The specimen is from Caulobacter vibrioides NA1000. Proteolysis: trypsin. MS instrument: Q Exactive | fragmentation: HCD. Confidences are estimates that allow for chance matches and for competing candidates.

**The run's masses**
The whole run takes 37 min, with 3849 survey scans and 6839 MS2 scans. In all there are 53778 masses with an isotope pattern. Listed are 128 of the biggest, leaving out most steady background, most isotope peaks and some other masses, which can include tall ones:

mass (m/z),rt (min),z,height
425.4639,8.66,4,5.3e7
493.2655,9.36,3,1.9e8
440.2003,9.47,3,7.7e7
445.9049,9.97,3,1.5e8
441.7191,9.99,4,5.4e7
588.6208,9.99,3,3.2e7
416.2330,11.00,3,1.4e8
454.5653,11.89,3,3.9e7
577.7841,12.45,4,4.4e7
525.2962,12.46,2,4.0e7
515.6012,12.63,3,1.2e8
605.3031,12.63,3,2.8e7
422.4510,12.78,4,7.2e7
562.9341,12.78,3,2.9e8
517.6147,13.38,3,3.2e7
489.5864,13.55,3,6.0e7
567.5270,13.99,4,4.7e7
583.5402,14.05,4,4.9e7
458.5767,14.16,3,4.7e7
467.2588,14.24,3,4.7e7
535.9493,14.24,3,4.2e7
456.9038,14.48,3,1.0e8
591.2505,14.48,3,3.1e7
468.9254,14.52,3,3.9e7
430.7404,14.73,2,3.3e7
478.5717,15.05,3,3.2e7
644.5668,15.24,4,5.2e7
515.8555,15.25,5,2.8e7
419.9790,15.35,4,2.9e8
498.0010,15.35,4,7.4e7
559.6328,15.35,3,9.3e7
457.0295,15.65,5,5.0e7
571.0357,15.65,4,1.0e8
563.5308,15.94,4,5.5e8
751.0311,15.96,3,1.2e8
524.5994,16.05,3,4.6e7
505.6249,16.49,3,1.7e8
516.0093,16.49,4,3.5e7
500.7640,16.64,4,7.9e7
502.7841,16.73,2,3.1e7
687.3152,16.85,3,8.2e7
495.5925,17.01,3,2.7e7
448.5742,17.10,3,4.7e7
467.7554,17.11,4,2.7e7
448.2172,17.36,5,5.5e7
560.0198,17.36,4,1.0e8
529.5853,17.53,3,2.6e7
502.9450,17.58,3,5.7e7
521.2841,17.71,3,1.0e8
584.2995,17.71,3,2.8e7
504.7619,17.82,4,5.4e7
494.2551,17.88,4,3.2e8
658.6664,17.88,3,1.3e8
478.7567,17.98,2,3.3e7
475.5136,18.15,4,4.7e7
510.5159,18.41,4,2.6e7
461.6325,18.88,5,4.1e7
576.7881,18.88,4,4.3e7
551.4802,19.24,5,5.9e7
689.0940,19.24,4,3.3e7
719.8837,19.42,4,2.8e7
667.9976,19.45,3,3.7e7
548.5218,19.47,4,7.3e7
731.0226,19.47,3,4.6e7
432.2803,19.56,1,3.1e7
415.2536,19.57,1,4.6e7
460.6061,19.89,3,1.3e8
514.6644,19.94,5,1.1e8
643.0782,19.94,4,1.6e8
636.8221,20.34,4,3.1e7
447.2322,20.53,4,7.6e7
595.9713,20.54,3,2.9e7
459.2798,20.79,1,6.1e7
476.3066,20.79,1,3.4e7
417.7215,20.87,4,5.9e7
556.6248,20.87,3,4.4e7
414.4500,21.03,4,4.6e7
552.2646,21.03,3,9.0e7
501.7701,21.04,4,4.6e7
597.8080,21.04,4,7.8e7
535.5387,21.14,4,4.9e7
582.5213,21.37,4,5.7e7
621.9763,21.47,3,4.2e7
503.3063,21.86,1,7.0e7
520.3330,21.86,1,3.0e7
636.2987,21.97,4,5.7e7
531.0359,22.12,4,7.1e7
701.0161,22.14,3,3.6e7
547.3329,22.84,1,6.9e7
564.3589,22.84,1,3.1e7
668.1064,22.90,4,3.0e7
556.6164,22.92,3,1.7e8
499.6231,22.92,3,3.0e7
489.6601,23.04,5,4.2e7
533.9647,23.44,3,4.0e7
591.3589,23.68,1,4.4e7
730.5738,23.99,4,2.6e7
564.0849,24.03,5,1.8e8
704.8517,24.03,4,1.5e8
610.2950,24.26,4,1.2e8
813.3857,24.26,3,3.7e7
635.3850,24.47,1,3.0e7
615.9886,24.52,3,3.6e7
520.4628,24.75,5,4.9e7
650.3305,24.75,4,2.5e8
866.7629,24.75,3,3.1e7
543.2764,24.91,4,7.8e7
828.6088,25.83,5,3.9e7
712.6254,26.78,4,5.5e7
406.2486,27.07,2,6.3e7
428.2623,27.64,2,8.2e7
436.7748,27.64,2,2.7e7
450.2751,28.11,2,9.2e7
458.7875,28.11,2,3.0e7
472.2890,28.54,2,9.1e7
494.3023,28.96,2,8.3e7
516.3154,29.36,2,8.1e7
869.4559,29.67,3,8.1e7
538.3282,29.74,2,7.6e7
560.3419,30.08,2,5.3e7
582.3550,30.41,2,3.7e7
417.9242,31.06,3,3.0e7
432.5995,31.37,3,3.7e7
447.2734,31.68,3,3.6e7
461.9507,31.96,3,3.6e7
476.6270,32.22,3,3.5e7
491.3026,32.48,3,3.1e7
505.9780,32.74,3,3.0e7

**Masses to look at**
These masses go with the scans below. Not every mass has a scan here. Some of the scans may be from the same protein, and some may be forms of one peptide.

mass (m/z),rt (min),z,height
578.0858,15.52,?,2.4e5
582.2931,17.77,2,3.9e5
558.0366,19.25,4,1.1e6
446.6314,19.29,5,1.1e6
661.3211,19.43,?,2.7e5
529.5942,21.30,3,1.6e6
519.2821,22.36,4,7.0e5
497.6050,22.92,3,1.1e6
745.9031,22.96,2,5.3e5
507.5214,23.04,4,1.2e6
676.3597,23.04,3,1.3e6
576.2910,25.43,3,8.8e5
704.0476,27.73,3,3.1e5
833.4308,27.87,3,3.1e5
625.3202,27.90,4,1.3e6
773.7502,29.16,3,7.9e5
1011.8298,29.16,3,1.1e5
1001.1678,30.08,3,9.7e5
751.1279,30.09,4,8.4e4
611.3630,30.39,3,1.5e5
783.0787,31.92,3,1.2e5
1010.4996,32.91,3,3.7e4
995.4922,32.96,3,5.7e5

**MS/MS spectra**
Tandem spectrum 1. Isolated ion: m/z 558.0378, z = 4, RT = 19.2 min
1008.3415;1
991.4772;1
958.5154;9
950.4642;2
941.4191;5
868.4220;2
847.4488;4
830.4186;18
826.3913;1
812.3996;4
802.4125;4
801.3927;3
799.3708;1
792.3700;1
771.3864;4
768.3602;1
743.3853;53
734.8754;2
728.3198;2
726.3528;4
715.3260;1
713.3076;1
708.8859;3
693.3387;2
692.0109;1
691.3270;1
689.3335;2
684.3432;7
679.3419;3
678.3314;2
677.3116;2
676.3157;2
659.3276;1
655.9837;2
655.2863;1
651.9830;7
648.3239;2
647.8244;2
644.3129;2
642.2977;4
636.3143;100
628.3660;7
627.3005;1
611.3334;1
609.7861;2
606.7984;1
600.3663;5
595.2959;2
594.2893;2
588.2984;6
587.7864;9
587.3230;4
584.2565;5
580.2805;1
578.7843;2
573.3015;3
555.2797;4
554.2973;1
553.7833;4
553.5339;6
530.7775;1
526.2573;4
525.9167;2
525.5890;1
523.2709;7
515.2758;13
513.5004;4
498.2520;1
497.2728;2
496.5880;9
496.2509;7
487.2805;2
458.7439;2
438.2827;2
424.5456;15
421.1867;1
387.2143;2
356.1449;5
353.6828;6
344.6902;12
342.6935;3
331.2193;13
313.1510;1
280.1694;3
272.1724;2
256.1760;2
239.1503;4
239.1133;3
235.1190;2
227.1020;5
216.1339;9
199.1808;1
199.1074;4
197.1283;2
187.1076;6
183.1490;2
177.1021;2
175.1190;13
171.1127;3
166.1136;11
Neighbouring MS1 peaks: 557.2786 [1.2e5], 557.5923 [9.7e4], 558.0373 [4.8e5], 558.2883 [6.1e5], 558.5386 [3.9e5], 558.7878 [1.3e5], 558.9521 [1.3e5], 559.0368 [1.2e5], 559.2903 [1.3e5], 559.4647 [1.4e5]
Peptide: VRMQIDSKPEELDEIDRR, very high, 99%
Assigned peaks: 175.1190 y1, 331.2193 y2, 166.1136 y2++, 280.1694 y4++, 344.6902 y5++, 458.7439 y7++, 523.2709 y8++, 587.7864 y9++, 636.3143 y10++, 424.5456 y10+++, 496.2509 y12+++, 801.3927 y13++, 256.1760 b2, 387.2143 b3, 515.2758 b4, 628.3660 b5, 743.3853 b6, 830.4186 b7, 958.5154 b8, 771.3864 b13++, 595.2959 b15+++, 578.7843 y9-H2O++, 734.8754 y12-H2O++, 239.1503 b2-NH3, 498.2520 b4-NH3, 611.3334 b5-NH3, 726.3528 b6-NH3, 812.3996 b7-H2O, 648.3239 b11-H2O++, 487.2805 a4, 600.3663 a5, 553.5339 precursor-H2O++++, 553.7833 precursor-NH3++++, 199.1074 int. PE-CO, 216.1339 int. SK, 227.1020 int. PE, 356.1449 int. PEE, 584.2565 int. PEELD, 496.5880 y12+++ isotope

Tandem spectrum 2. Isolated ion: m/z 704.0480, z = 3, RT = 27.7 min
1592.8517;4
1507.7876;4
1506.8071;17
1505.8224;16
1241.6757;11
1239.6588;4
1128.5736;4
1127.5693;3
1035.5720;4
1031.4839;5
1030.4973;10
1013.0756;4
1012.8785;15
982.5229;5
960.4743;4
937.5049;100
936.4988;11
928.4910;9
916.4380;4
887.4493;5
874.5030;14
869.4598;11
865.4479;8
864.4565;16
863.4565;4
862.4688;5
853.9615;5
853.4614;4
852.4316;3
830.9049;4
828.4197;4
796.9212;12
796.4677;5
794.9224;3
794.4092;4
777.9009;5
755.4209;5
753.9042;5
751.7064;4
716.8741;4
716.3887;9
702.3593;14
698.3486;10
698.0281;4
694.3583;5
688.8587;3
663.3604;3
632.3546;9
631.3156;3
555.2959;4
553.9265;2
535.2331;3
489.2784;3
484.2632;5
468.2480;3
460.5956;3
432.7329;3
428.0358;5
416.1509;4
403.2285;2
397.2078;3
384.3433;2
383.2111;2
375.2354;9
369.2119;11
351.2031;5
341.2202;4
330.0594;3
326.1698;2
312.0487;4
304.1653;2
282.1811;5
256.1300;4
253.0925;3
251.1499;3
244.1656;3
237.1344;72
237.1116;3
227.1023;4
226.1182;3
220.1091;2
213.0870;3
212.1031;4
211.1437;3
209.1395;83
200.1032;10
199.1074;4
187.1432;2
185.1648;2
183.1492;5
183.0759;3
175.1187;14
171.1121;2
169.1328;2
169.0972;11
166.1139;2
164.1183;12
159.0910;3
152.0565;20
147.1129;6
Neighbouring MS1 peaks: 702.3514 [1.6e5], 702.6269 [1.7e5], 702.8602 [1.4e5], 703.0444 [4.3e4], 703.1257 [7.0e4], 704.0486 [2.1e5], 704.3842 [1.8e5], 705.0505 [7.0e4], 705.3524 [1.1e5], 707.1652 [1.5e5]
Peptide: HVPALSPEEYLSNISRAVK, high, 90%
Assigned peaks: 147.1129 y1, 874.5030 y8, 1505.8224 y13, 1592.8517 y14, 796.9212 y14++, 853.4614 y15++, 937.5049 y17++, 237.1344 b2, 960.4743 b9, 982.5229 b18++, 928.4910 y17-H2O++, 209.1395 a2, 169.0972 int. PA, 171.1121 int. AV, 199.1074 int. PE-CO, 227.1023 int. PE, 282.1811 int. PAL, 369.2119 int. PALS, 853.9615 y15++ isotope

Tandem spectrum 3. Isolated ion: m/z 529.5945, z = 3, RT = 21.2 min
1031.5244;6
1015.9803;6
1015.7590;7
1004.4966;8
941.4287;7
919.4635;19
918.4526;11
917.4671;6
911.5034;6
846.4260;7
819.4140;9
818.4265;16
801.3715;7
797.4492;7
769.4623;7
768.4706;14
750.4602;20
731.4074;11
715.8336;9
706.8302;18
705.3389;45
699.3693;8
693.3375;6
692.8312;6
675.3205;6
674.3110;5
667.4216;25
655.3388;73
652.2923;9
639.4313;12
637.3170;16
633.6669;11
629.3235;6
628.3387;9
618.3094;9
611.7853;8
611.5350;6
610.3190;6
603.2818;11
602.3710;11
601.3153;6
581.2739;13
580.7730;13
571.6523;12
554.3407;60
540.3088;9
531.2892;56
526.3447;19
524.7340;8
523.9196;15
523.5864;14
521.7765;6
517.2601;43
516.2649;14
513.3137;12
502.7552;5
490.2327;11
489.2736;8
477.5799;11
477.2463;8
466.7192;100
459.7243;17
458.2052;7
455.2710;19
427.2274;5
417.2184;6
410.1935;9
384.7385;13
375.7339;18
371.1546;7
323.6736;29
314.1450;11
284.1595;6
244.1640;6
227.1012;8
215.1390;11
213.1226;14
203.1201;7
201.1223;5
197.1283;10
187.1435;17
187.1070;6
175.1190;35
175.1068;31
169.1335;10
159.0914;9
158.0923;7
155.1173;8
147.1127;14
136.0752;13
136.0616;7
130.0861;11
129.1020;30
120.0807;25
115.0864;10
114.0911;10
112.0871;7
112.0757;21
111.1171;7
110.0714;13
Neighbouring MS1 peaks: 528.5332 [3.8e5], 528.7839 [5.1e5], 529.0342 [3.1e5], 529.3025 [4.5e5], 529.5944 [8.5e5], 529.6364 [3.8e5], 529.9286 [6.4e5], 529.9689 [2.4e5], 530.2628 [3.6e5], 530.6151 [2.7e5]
Peptide: (fo)-ERLLDNGDRWER, low, 40%; anything else, low, 60%
Assigned peaks: 175.1190 y1, 323.6736 y4++, 466.7192 y7++, 580.7730 y9++, 637.3170 y10++, 477.2463 y11+++, 314.1450 b2, 427.2274 b3, 540.3088 b4, 655.3388 b5, 941.4287 b8, 706.8302 b11++, 158.0923 y1-NH3, 458.2052 y7-NH3++, 523.5864 precursor-H2O+++, 523.9196 precursor-NH3+++, 112.0871 immonium R-NH3, 159.0914 immonium W, 477.5799 y11+++ isotope, 581.2739 y9++ isotope

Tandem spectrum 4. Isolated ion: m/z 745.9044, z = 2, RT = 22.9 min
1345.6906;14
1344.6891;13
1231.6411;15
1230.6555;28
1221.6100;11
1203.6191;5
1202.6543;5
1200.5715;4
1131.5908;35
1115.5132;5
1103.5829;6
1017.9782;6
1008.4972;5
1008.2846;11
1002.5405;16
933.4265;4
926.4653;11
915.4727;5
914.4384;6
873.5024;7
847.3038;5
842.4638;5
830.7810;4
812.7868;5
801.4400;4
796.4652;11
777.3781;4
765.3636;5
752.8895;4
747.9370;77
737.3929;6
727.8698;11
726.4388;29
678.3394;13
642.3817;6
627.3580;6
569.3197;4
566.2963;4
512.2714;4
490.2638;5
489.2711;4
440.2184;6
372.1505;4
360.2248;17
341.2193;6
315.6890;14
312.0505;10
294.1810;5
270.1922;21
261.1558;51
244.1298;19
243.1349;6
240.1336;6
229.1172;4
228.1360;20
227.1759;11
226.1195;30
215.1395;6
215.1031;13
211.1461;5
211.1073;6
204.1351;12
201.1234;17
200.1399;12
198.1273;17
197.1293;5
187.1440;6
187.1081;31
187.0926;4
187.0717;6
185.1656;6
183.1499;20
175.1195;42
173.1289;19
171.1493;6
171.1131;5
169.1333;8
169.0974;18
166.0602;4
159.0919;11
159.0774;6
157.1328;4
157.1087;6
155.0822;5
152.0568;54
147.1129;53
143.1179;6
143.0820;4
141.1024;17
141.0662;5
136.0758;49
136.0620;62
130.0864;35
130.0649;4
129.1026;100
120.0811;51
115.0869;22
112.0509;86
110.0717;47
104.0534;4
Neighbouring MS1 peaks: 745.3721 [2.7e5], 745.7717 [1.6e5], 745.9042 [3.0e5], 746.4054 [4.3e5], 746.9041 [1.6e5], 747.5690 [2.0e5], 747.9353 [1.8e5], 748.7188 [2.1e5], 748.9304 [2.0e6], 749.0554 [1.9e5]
Peptide: RLPPYVFEEVNK, very high, 99%
Assigned peaks: 147.1129 y1, 261.1558 y2, 360.2248 y3, 489.2711 y4, 765.3636 y6, 1221.6100 y10, 270.1922 b2, 627.3580 b5, 726.4388 b6, 873.5024 b7, 1002.5405 b8, 1131.5908 b9, 566.2963 b9++, 1230.6555 b10, 1344.6891 b11, 129.1026 y1-H2O, 130.0864 y1-NH3, 244.1298 y2-NH3, 1203.6191 y10-H2O, 1103.5829 a9, 1202.6543 a10, 737.3929 precursor-NH3++, 120.0811 immonium F, 136.0758 immonium Y, 1345.6906 b11 isotope

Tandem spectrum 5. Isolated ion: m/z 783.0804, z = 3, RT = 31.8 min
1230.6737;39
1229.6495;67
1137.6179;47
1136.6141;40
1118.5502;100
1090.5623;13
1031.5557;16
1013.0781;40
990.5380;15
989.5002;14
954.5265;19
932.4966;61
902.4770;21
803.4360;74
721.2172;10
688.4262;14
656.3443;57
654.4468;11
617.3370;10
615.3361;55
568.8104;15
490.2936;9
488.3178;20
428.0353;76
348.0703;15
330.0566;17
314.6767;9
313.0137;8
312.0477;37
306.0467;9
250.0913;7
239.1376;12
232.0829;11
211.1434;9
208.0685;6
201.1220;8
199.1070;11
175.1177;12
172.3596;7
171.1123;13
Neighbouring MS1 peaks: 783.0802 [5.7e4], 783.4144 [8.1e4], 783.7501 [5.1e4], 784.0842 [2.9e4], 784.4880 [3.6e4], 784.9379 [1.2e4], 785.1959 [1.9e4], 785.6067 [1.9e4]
Peptide: (fo)-RFQPVFVSEPTVEDTVSILR, very low, 25%; anything else, moderate, 75%
Assigned peaks: 175.1177 y1, 488.3178 y4, 688.4262 y6, 932.4966 y8, 1031.5557 y9, 1229.6495 y11, 615.3361 y11++, 656.3443 b5, 902.4770 b7, 989.5002 b8, 1118.5502 b9, 1090.5623 a9, 171.1123 int. PT-CO, 199.1070 int. PT, 201.1220 int. TV

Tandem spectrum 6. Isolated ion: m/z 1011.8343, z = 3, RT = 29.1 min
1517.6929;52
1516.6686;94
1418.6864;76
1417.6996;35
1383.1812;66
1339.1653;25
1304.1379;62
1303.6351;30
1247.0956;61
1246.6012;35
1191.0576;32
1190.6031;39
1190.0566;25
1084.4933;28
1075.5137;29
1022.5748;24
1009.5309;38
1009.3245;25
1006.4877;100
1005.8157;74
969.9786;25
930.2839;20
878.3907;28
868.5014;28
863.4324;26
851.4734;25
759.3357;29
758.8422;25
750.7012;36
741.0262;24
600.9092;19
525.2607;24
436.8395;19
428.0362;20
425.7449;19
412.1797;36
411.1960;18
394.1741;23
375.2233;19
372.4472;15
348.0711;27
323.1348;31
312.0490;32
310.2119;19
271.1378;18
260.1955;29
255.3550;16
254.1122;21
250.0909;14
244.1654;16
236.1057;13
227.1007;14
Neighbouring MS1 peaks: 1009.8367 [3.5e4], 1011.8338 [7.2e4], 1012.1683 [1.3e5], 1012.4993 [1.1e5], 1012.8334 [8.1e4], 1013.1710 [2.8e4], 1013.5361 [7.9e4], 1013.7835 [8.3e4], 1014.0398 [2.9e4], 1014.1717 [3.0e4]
Peptide: QAASAILGRPGPAPETPWFW(diox)SDQYDLK, very low, 20%; QAASAILGRPGPAPETPW(diox)FWSDQYDLK, very low, 15%; anything else, moderate, 65%
The fragments leave the site open.
Assigned peaks (top candidate): 260.1955 y2, 375.2233 y3, 1516.6686 y11, 758.8422 y11++, 1190.0566 y20++, 1246.6012 y21++, 1417.6996 y25++, 271.1378 b3, 868.5014 b9, 1022.5748 b11, 254.1122 b3-NH3, 411.1960 b5-H2O, 412.1797 b5-NH3, 525.2607 b6-NH3, 851.4734 b9-NH3, 425.7449 b9-H2O++, 1005.8157 precursor-H2O+++, 1247.0956 y21++ isotope

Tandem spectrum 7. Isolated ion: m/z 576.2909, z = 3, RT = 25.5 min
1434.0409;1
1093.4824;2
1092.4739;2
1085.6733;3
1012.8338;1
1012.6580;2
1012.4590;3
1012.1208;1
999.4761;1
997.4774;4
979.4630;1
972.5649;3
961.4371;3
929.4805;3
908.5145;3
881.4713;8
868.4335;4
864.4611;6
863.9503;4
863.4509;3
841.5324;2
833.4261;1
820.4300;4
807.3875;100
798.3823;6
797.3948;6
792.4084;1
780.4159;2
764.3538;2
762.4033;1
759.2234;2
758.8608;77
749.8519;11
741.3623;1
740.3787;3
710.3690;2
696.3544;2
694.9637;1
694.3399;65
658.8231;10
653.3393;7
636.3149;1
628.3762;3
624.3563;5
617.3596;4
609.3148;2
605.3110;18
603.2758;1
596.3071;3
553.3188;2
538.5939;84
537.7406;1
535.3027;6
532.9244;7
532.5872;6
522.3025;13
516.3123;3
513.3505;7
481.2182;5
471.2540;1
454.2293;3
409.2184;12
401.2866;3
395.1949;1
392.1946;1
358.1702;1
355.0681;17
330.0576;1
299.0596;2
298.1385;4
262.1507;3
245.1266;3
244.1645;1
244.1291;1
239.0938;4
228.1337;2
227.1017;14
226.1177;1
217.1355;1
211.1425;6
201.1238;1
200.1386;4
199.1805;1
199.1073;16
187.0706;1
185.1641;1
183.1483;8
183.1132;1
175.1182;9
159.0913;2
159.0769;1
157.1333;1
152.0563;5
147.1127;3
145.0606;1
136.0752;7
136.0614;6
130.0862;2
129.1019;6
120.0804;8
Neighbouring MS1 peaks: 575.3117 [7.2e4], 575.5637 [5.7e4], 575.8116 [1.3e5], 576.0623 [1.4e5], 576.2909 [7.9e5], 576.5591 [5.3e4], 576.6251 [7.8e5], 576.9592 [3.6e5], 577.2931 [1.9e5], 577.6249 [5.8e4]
Peptide: IPEAYREAGSMLFSR, very high, 99%
Assigned peaks: 175.1182 y1, 262.1507 y2, 409.2184 y3, 522.3025 y4, 653.3393 y5, 740.3787 y6, 797.3948 y7, 868.4335 y8, 997.4774 y9, 658.8231 y11++, 694.3399 y12++, 758.8608 y13++, 807.3875 y14++, 538.5939 y14+++, 211.1425 b2, 603.2758 b11++, 245.1266 y2-NH3, 392.1946 y3-NH3, 636.3149 y5-NH3, 979.4630 y9-H2O, 749.8519 y13-H2O++, 798.3823 y14-H2O++, 183.1483 a2, 145.0606 int. GS, 199.1073 int. PE-CO, 227.1017 int. PE, 298.1385 int. PEA, 120.0804 immonium F, 136.0752 immonium Y

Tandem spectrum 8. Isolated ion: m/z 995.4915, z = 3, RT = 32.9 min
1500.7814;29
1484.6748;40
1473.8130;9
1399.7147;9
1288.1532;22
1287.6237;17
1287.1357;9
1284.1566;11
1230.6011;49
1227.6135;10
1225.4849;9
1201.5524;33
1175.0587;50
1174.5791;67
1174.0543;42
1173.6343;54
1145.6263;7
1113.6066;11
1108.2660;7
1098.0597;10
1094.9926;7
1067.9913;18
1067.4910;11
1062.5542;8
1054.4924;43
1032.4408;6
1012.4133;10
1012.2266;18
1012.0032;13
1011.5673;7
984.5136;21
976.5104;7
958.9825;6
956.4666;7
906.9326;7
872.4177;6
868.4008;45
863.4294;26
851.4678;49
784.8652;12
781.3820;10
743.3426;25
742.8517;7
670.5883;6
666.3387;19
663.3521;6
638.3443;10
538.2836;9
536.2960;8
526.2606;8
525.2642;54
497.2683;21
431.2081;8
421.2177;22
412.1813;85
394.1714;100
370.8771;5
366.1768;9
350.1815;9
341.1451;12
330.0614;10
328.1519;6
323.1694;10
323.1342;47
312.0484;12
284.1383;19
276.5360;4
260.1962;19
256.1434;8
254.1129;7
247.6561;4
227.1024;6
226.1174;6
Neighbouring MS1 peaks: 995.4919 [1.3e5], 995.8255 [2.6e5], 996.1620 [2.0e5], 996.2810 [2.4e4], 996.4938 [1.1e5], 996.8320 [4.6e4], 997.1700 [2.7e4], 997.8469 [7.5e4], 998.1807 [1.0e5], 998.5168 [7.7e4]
Peptide: (pyro)-QAASAILGRPGPAPETPWFWSDQYDLK, very high, 99%
Assigned peaks: 260.1962 y2, 538.2836 y4, 666.3387 y5, 781.3820 y6, 868.4008 y7, 1054.4924 y8, 1201.5524 y9, 1484.6748 y11, 742.8517 y11++, 1067.4910 y18++, 1174.0543 y20++, 1230.6011 y21++, 1287.1357 y22++, 254.1129 b3, 341.1451 b4, 412.1813 b5, 525.2642 b6, 638.3443 b7, 851.4678 b9, 1173.6343 b13, 1399.7147 b15, 1500.7814 b16, 784.8652 y12-NH3++, 323.1342 b4-H2O, 394.1714 b5-H2O, 226.1174 a3, 497.2683 a6, 227.1024 int. PE, 256.1434 int. PW-CO, 284.1383 int. PW, 323.1694 int. PGPA, 328.1519 int. PET, 431.2081 int. PWF, 1067.9913 y18++ isotope

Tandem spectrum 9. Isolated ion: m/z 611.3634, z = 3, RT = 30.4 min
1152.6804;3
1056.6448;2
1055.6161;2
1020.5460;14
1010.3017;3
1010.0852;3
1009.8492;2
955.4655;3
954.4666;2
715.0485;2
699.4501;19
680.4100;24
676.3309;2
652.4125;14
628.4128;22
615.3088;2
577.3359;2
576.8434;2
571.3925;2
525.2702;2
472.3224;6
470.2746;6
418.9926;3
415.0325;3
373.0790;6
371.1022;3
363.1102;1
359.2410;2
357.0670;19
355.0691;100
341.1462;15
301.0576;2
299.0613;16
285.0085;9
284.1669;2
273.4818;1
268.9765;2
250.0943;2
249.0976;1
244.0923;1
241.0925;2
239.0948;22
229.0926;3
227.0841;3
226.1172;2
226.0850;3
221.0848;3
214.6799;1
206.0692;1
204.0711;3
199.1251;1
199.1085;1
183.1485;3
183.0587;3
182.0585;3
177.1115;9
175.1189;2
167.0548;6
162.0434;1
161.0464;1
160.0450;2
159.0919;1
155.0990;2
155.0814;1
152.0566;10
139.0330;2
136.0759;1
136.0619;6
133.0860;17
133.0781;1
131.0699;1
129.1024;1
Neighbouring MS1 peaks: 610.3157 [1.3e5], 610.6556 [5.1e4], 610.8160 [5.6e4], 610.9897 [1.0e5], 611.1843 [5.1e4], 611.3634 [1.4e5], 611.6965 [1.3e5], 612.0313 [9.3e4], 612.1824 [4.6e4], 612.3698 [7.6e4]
Peptide: ARELPIPGADLAGVLALR, very high, 99%
Assigned peaks: 175.1189 y1, 359.2410 y3, 472.3224 y4, 571.3925 y5, 628.4128 y6, 699.4501 y7, 1055.6161 y11, 1152.6804 y12, 576.8434 y12++, 470.2746 b4, 284.1669 b5++, 680.4100 b6, 1020.5460 b10, 652.4125 a6, 226.1172 int. PGA, 244.0923 int. GAD, 341.1462 int. PGAD, 525.2702 int. PGADLA

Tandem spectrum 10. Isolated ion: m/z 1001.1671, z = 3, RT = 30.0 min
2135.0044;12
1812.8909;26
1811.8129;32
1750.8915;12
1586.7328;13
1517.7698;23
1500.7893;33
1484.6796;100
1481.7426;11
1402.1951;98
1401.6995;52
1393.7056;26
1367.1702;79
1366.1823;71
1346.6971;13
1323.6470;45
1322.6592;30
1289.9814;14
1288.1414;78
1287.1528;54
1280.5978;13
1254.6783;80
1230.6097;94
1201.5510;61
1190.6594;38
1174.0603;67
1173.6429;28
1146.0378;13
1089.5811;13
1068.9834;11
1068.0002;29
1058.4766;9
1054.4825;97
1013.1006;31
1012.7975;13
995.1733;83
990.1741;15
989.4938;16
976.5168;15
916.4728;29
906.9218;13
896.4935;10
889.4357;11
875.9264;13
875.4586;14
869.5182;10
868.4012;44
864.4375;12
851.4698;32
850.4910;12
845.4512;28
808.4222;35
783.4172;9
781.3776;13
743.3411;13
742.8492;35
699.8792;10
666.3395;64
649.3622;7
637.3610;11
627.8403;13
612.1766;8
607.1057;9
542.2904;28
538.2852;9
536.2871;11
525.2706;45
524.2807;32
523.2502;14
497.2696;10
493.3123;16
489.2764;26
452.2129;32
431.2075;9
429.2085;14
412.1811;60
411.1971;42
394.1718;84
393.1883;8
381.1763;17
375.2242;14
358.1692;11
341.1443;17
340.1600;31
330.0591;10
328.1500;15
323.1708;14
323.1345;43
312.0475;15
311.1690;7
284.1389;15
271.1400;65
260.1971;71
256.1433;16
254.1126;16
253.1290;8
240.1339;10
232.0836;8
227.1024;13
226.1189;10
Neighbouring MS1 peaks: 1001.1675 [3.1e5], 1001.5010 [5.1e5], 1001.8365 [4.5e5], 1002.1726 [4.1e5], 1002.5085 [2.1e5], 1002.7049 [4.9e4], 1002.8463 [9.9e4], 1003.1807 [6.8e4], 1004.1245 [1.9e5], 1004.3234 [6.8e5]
Compared with scan 8, this peptide measures about 17.03 Da heavier. Shared peaks include scan 8's y7, y8, y9, y11, y11++, y20++, y21++ and y22++. Shifted by that mass: scan 8's b3 to 271.1400, b4 to 358.1692, b5 to 429.2085, b6 to 542.2904, b13 to 1190.6594.
Peptide: QAASAILGRPGPAPETPWFWSDQYDLK, very high, 99%
Assigned peaks: 260.1971 y2, 375.2242 y3, 538.2852 y4, 666.3395 y5, 781.3776 y6, 868.4012 y7, 1054.4825 y8, 1201.5510 y9, 1484.6796 y11, 742.8492 y11++, 1811.8129 y14, 1174.0603 y20++, 1230.6097 y21++, 1287.1528 y22++, 1322.6592 y23++, 1366.1823 y24++, 1401.6995 y25++, 271.1400 b3, 358.1692 b4, 429.2085 b5, 542.2904 b6, 1190.6594 b13, 1058.4766 y18-H2O++, 253.1290 b3-H2O, 254.1126 b3-NH3, 340.1600 b4-H2O, 341.1443 b4-NH3, 411.1971 b5-H2O, 412.1811 b5-NH3, 524.2807 b6-H2O, 525.2706 b6-NH3, 637.3610 b7-H2O, 850.4910 b9-H2O, 851.4698 b9-NH3, 1173.6429 b13-NH3, 699.8792 b15-H2O++, 1500.7893 b16-NH3, 995.1733 precursor-H2O+++, 226.1189 int. GPA, 227.1024 int. PE, 256.1433 int. PW-CO, 284.1389 int. PW, 323.1708 int. PGPA, 328.1500 int. PET, 431.2075 int. PWF, 1402.1951 y25++ isotope

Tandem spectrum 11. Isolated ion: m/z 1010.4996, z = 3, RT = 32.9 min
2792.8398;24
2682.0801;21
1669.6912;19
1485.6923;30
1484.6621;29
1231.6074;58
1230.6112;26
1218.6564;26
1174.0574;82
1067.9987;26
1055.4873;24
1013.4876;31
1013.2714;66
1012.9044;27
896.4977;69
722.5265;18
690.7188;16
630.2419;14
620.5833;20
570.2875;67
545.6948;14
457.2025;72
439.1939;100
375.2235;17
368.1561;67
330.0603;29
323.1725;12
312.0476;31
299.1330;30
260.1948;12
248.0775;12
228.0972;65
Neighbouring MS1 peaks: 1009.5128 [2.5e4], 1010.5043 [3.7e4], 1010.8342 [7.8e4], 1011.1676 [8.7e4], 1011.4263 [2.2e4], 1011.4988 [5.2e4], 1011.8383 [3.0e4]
Peptide: (fo)-QAASAILGRPGPAPETPWFWSDQYDLK, low, 40%; anything else, low, 60%
Assigned peaks: 260.1948 y2, 375.2235 y3, 1484.6621 y11, 1174.0574 y20++, 1230.6112 y21++, 228.0972 b2, 299.1330 b3, 457.2025 b5, 570.2875 b6, 896.4977 b9, 1218.6564 b13, 368.1561 b4-H2O, 439.1939 b5-H2O, 323.1725 int. PGPA

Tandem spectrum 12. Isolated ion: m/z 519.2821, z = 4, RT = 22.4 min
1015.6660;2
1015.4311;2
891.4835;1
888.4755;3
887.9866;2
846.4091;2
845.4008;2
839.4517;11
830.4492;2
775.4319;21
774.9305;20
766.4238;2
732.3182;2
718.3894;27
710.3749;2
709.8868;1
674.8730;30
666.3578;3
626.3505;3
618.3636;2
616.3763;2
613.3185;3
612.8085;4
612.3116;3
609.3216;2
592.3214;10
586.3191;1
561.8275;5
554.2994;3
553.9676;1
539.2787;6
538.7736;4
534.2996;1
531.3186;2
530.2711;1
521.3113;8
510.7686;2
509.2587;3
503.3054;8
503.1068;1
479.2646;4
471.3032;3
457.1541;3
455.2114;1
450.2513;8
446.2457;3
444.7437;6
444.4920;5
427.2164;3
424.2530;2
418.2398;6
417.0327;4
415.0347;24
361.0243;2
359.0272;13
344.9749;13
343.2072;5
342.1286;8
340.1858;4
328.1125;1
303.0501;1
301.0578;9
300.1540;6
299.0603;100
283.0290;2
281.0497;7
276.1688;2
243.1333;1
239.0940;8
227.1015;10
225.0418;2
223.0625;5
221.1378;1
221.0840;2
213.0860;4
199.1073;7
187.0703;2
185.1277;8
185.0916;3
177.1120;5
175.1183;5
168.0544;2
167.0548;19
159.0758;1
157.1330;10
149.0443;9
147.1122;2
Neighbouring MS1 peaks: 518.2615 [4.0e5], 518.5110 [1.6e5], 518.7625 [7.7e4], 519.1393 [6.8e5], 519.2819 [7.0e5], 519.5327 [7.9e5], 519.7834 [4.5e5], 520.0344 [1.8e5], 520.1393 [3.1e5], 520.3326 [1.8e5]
Peptide: LADPELSPEAVRQHLGVSR, very high, 99%
Assigned peaks: 175.1183 y1, 418.2398 y4, 531.3186 y5, 561.8275 y10++, 626.3505 y11++, 674.8730 y12++, 450.2513 y12+++, 718.3894 y13++, 479.2646 y13+++, 774.9305 y14++, 839.4517 y15++, 887.9866 y16++, 592.3214 y16+++, 444.4920 y16++++, 185.1277 b2, 300.1540 b3, 343.2072 y3-H2O, 666.3578 y12-NH3++, 766.4238 y14-NH3++, 830.4492 y15-H2O++, 157.1330 a2, 340.1858 int. PEL, 342.1286 int. DPE, 427.2164 int. PELS, 455.2114 int. DPEL, 444.7437 y16++++ isotope, 775.4319 y14++ isotope

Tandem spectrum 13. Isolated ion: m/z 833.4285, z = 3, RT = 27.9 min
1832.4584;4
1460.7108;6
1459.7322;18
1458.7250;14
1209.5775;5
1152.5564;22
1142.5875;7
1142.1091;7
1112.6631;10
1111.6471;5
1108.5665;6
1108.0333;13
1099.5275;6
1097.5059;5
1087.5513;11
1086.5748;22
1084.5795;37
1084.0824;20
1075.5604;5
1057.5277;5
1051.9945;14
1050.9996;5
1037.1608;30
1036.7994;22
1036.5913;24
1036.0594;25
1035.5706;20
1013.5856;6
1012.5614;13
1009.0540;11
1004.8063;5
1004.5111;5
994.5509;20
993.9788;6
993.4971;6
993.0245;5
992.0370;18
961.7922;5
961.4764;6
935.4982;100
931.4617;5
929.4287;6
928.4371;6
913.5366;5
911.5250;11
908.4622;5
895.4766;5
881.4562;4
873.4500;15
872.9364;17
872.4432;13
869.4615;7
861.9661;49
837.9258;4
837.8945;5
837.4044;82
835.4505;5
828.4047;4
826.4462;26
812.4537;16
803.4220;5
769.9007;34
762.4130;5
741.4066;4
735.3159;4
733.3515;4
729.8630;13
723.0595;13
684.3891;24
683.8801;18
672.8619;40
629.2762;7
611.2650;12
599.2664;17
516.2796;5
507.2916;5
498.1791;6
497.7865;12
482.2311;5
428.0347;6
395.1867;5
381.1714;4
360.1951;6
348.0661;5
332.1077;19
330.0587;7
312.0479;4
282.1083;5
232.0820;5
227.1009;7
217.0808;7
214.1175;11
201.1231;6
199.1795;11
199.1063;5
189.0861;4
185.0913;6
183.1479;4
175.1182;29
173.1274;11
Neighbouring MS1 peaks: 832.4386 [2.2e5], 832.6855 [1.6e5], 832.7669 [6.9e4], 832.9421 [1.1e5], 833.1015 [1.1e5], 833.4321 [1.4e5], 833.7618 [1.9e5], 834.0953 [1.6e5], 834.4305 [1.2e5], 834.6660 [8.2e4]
Peptide: TDDPSIFAIGDVTHRPLPLYDR, very high, 99%
Assigned peaks: 175.1182 y1, 683.8801 y11++, 769.9007 y13++, 826.4462 y14++, 861.9661 y15++, 935.4982 y16++, 992.0370 y17++, 1084.0824 y19++, 723.0595 y19+++, 217.0808 b2, 332.1077 b3, 629.2762 b6, 1012.5614 y8-NH3, 1075.5604 y19-NH3++, 498.1791 b5-H2O, 611.2650 b6-H2O, 189.0861 a2, 516.2796 int. PSIFA, 1084.5795 y19++ isotope
Another precursor seems to contribute: SLRVLDGAVTVLDGNAGVEPQTETVWRQADK/4 at m/z 831.94, with 201.1231 b2, 812.4537 b8, 911.5250 b9, 1111.6471 b11, 1458.7250 y12

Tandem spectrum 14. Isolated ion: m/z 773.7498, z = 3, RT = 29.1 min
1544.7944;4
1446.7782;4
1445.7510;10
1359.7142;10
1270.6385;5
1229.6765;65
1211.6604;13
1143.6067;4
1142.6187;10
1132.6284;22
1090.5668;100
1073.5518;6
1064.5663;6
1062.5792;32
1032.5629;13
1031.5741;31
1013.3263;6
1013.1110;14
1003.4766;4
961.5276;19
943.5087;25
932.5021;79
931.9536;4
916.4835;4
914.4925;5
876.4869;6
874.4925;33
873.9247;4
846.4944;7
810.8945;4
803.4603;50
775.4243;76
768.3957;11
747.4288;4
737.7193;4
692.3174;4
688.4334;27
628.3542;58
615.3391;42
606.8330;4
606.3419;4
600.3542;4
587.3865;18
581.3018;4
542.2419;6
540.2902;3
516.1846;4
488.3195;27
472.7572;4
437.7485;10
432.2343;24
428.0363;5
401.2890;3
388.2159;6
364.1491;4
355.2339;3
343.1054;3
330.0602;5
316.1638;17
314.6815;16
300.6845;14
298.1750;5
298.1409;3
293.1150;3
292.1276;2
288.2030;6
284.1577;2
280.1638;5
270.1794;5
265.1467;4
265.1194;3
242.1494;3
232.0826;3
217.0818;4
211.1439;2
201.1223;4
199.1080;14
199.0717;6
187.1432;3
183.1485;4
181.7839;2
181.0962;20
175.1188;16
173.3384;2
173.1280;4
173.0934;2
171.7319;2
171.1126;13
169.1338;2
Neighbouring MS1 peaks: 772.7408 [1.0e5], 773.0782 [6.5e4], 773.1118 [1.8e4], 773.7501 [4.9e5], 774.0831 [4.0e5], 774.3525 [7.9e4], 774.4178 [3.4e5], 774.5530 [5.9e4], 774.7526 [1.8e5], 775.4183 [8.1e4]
Peptide: RFQPVFVSEPTVEDTVSILR, very high, 99%
Assigned peaks: 175.1188 y1, 288.2030 y2, 401.2890 y3, 488.3195 y4, 587.3865 y5, 688.4334 y6, 803.4603 y7, 932.5021 y8, 1031.5741 y9, 1132.6284 y10, 1229.6765 y11, 615.3391 y11++, 1445.7510 y13, 432.2343 b3, 265.1467 b4++, 628.3542 b5, 314.6815 b5++, 775.4243 b6, 388.2159 b6++, 874.4925 b7, 437.7485 b7++, 961.5276 b8, 1090.5668 b9, 914.4925 y8-H2O, 1211.6604 y11-H2O, 606.8330 y11-NH3++, 943.5087 b8-H2O, 472.7572 b8-NH3++, 1073.5518 b9-NH3, 747.4288 a6, 846.4944 a7, 1062.5792 a9, 171.1126 int. PT-CO, 173.1280 int. TV-CO, 181.0962 int. PT-H2O, 199.0717 int. SE-H2O, 199.1080 int. PT, 201.1223 int. TV, 217.0818 int. SE, 280.1638 int. PTV-H2O, 298.1750 int. PTV, 542.2419 int. PTVED

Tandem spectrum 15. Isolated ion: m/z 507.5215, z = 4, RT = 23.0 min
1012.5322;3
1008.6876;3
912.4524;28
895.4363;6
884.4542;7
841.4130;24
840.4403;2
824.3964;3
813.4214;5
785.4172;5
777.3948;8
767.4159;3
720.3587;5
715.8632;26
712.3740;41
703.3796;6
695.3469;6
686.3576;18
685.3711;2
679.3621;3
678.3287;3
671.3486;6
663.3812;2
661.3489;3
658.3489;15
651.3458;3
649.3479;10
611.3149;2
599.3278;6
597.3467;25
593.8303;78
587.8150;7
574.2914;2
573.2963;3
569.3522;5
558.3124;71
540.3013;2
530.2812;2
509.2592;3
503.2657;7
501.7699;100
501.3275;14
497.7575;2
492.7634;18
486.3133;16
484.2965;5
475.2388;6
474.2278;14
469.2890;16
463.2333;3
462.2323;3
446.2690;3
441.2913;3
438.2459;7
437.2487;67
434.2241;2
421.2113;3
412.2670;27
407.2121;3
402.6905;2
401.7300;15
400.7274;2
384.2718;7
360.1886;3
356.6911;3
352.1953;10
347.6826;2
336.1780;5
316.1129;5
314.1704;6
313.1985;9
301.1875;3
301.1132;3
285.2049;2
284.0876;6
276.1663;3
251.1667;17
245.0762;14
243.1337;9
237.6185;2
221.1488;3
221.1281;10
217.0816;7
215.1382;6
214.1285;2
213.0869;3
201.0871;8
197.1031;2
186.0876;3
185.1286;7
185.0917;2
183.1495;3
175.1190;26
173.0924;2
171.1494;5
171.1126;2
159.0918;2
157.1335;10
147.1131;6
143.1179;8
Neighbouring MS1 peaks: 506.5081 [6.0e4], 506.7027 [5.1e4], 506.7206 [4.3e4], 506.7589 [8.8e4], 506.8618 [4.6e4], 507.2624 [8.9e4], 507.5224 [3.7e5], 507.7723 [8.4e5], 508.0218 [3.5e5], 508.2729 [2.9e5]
Peptide: GRVVGQDEALEAVSDAVRR, very high, 99%
Assigned peaks: 175.1190 y1, 501.3275 y4, 251.1667 y4++, 703.3796 y6, 352.1953 y6++, 401.7300 y7++, 437.2487 y8++, 501.7699 y9++, 558.3124 y10++, 593.8303 y11++, 658.3489 y12++, 715.8632 y13++, 214.1285 b2, 313.1985 b3, 412.2670 b4, 469.2890 b5, 597.3467 b6, 712.3740 b7, 356.6911 b7++, 841.4130 b8, 421.2113 b8++, 912.4524 b9, 484.2965 y4-NH3, 599.3278 y5-NH3, 685.3711 y6-H2O, 686.3576 y6-NH3, 492.7634 y9-H2O++, 649.3479 y12-H2O++, 197.1031 b2-NH3, 695.3469 b7-NH3, 347.6826 b7-H2O++, 824.3964 b8-NH3, 285.2049 a3, 384.2718 a4, 441.2913 a5, 569.3522 a6, 813.4214 a8, 884.4542 a9, 503.2657 precursor-NH3++++, 143.1179 int. AV-CO, 157.1335 int. AL-CO, 171.1126 int. AV, 173.0924 int. EA-CO, 185.1286 int. AL, 186.0876 int. GQ, 201.0871 int. EA, 215.1382 int. LE-CO, 217.0816 int. DE-CO, 243.1337 int. LE, 245.0762 int. DE, 301.1132 int. GQD, 314.1704 int. EAL, 316.1129 int. DEA

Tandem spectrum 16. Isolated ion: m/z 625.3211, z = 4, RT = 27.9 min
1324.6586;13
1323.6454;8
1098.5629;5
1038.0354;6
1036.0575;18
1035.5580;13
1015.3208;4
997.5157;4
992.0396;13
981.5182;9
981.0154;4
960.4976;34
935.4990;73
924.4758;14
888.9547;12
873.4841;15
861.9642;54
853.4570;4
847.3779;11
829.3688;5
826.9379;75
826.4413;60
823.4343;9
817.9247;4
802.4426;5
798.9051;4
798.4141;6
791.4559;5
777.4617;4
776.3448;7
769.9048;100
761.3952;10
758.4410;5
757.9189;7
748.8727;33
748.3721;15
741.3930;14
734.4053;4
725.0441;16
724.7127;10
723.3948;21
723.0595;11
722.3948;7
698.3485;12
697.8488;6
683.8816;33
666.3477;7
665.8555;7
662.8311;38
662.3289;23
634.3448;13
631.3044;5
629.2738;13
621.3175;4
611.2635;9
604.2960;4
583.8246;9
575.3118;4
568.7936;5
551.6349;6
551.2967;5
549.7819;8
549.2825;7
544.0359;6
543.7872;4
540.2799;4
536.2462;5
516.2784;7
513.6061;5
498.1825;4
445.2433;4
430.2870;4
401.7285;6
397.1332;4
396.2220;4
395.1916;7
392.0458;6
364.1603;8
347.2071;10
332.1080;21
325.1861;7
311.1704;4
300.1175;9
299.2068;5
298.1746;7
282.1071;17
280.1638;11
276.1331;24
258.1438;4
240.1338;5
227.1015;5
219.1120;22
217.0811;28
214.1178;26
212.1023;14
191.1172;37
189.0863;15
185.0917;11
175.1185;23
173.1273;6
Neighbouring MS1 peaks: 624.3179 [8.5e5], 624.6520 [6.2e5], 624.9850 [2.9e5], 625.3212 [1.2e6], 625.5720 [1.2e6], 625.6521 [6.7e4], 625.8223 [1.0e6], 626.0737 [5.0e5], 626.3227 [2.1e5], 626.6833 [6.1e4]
The same neutral mass as scan 13, at another charge and at about the same time. The peaks in common include that scan's y1, y11++, y13++, y14++, y15++, y16++, y17++ and y19+++.
Peptide: TDDPSIFAIGDVTHRPLPLYDR, very high, 99%
Assigned peaks: 175.1185 y1, 873.4841 y7, 583.8246 y9++, 634.3448 y10++, 683.8816 y11++, 741.3930 y12++, 769.9048 y13++, 513.6061 y13+++, 826.4413 y14++, 551.2967 y14+++, 861.9642 y15++, 935.4990 y16++, 992.0396 y17++, 1035.5580 y18++, 723.0595 y19+++, 761.3952 y20+++, 217.0811 b2, 332.1080 b3, 629.2738 b6, 776.3448 b7, 847.3779 b8, 575.3118 y9-NH3++, 817.9247 y14-NH3++, 853.4570 y15-NH3++, 498.1825 b5-H2O, 611.2635 b6-H2O, 829.3688 b8-H2O, 189.0863 a2, 185.0917 int. PS, 280.1638 int. PSI-H2O, 282.1071 int. DPS-H2O, 298.1746 int. PSI, 300.1175 int. DPS, 445.2433 int. PSIF, 516.2784 int. PSIFA, 551.6349 y14+++ isotope, 723.3948 y19+++ isotope, 826.9379 y14++ isotope, 1036.0575 y18++ isotope
Another precursor seems to contribute: AFGVTAPEHPEIMAMLR/3 at m/z 623.98, with 219.1120 b2, 276.1331 b3, 621.3175 y5, 734.4053 y6, 960.4976 y8, 1323.6454 y11

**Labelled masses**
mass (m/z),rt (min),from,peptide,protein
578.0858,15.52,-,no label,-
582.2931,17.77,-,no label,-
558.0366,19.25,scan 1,VRMQIDSKPEELDEIDRR,clpB
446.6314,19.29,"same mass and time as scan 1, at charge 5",VRMQIDSKPEELDEIDRR,clpB
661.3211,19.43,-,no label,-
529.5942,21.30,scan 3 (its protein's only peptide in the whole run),(fo)-ERLLDNGDRWER (only a guess),"nuoI, if the peptide is right (rests on one peptide)"
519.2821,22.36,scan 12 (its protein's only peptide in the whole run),LADPELSPEAVRQHLGVSR,FeaR-family transcriptional regulator (A0A0H3C670) (rests on one peptide)
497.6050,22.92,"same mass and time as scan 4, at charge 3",RLPPYVFEEVNK,Aminotransferase (A0A0H3C7C8)
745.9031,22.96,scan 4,RLPPYVFEEVNK,Aminotransferase (A0A0H3C7C8)
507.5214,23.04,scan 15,GRVVGQDEALEAVSDAVRR,clpB
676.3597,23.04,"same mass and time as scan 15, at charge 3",GRVVGQDEALEAVSDAVRR,clpB
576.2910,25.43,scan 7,IPEAYREAGSMLFSR,Aminotransferase (A0A0H3C7C8)
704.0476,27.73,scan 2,HVPALSPEEYLSNISRAVK,Aminotransferase (A0A0H3C7C8)
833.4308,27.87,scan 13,TDDPSIFAIGDVTHRPLPLYDR,Phenylpropionate dioxygenase ferredoxin reductase subunit (A0A0H3CFH7)
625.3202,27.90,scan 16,TDDPSIFAIGDVTHRPLPLYDR,Phenylpropionate dioxygenase ferredoxin reductase subunit (A0A0H3CFH7)
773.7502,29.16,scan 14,RFQPVFVSEPTVEDTVSILR,clpB
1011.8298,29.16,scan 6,QAASAILGRPGPAPETPWFW(diox)SDQYDLK (only a guess),"Phenylpropionate dioxygenase ferredoxin reductase subunit (A0A0H3CFH7), if the peptide is right"
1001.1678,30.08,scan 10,QAASAILGRPGPAPETPWFWSDQYDLK,Phenylpropionate dioxygenase ferredoxin reductase subunit (A0A0H3CFH7)
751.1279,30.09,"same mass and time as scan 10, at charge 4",QAASAILGRPGPAPETPWFWSDQYDLK,Phenylpropionate dioxygenase ferredoxin reductase subunit (A0A0H3CFH7)
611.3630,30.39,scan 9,ARELPIPGADLAGVLALR,Phenylpropionate dioxygenase ferredoxin reductase subunit (A0A0H3CFH7)
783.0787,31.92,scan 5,(fo)-RFQPVFVSEPTVEDTVSILR (only a guess),"clpB, if the peptide is right"
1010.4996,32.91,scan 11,(fo)-QAASAILGRPGPAPETPWFWSDQYDLK (only a guess),"Phenylpropionate dioxygenase ferredoxin reductase subunit (A0A0H3CFH7), if the peptide is right"
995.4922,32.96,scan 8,(pyro)-QAASAILGRPGPAPETPWFWSDQYDLK,Phenylpropionate dioxygenase ferredoxin reductase subunit (A0A0H3CFH7)

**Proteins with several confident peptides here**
- Scans 1, 14 and 15: 3 peptides of Chaperone protein ClpB (clpB, Q9A9T4). These scans cover residues 332-351, 401-418 and 566-584 of its 859 residues. Scan 5 may belong here too.
- Scans 2, 4 and 7: 3 peptides of Aminotransferase (CCNA_01446, A0A0H3C7C8). These scans cover residues 10-21, 143-161 and 329-343 of its 406 residues.
- Scans 8, 9, 10, 13 and 16: 3 peptides of Phenylpropionate dioxygenase ferredoxin reductase subunit (CCNA_03640, A0A0H3CFH7). These scans cover residues 118-135, 273-294 and 310-336 of its 412 residues. Scans 6 and 11 may belong here too.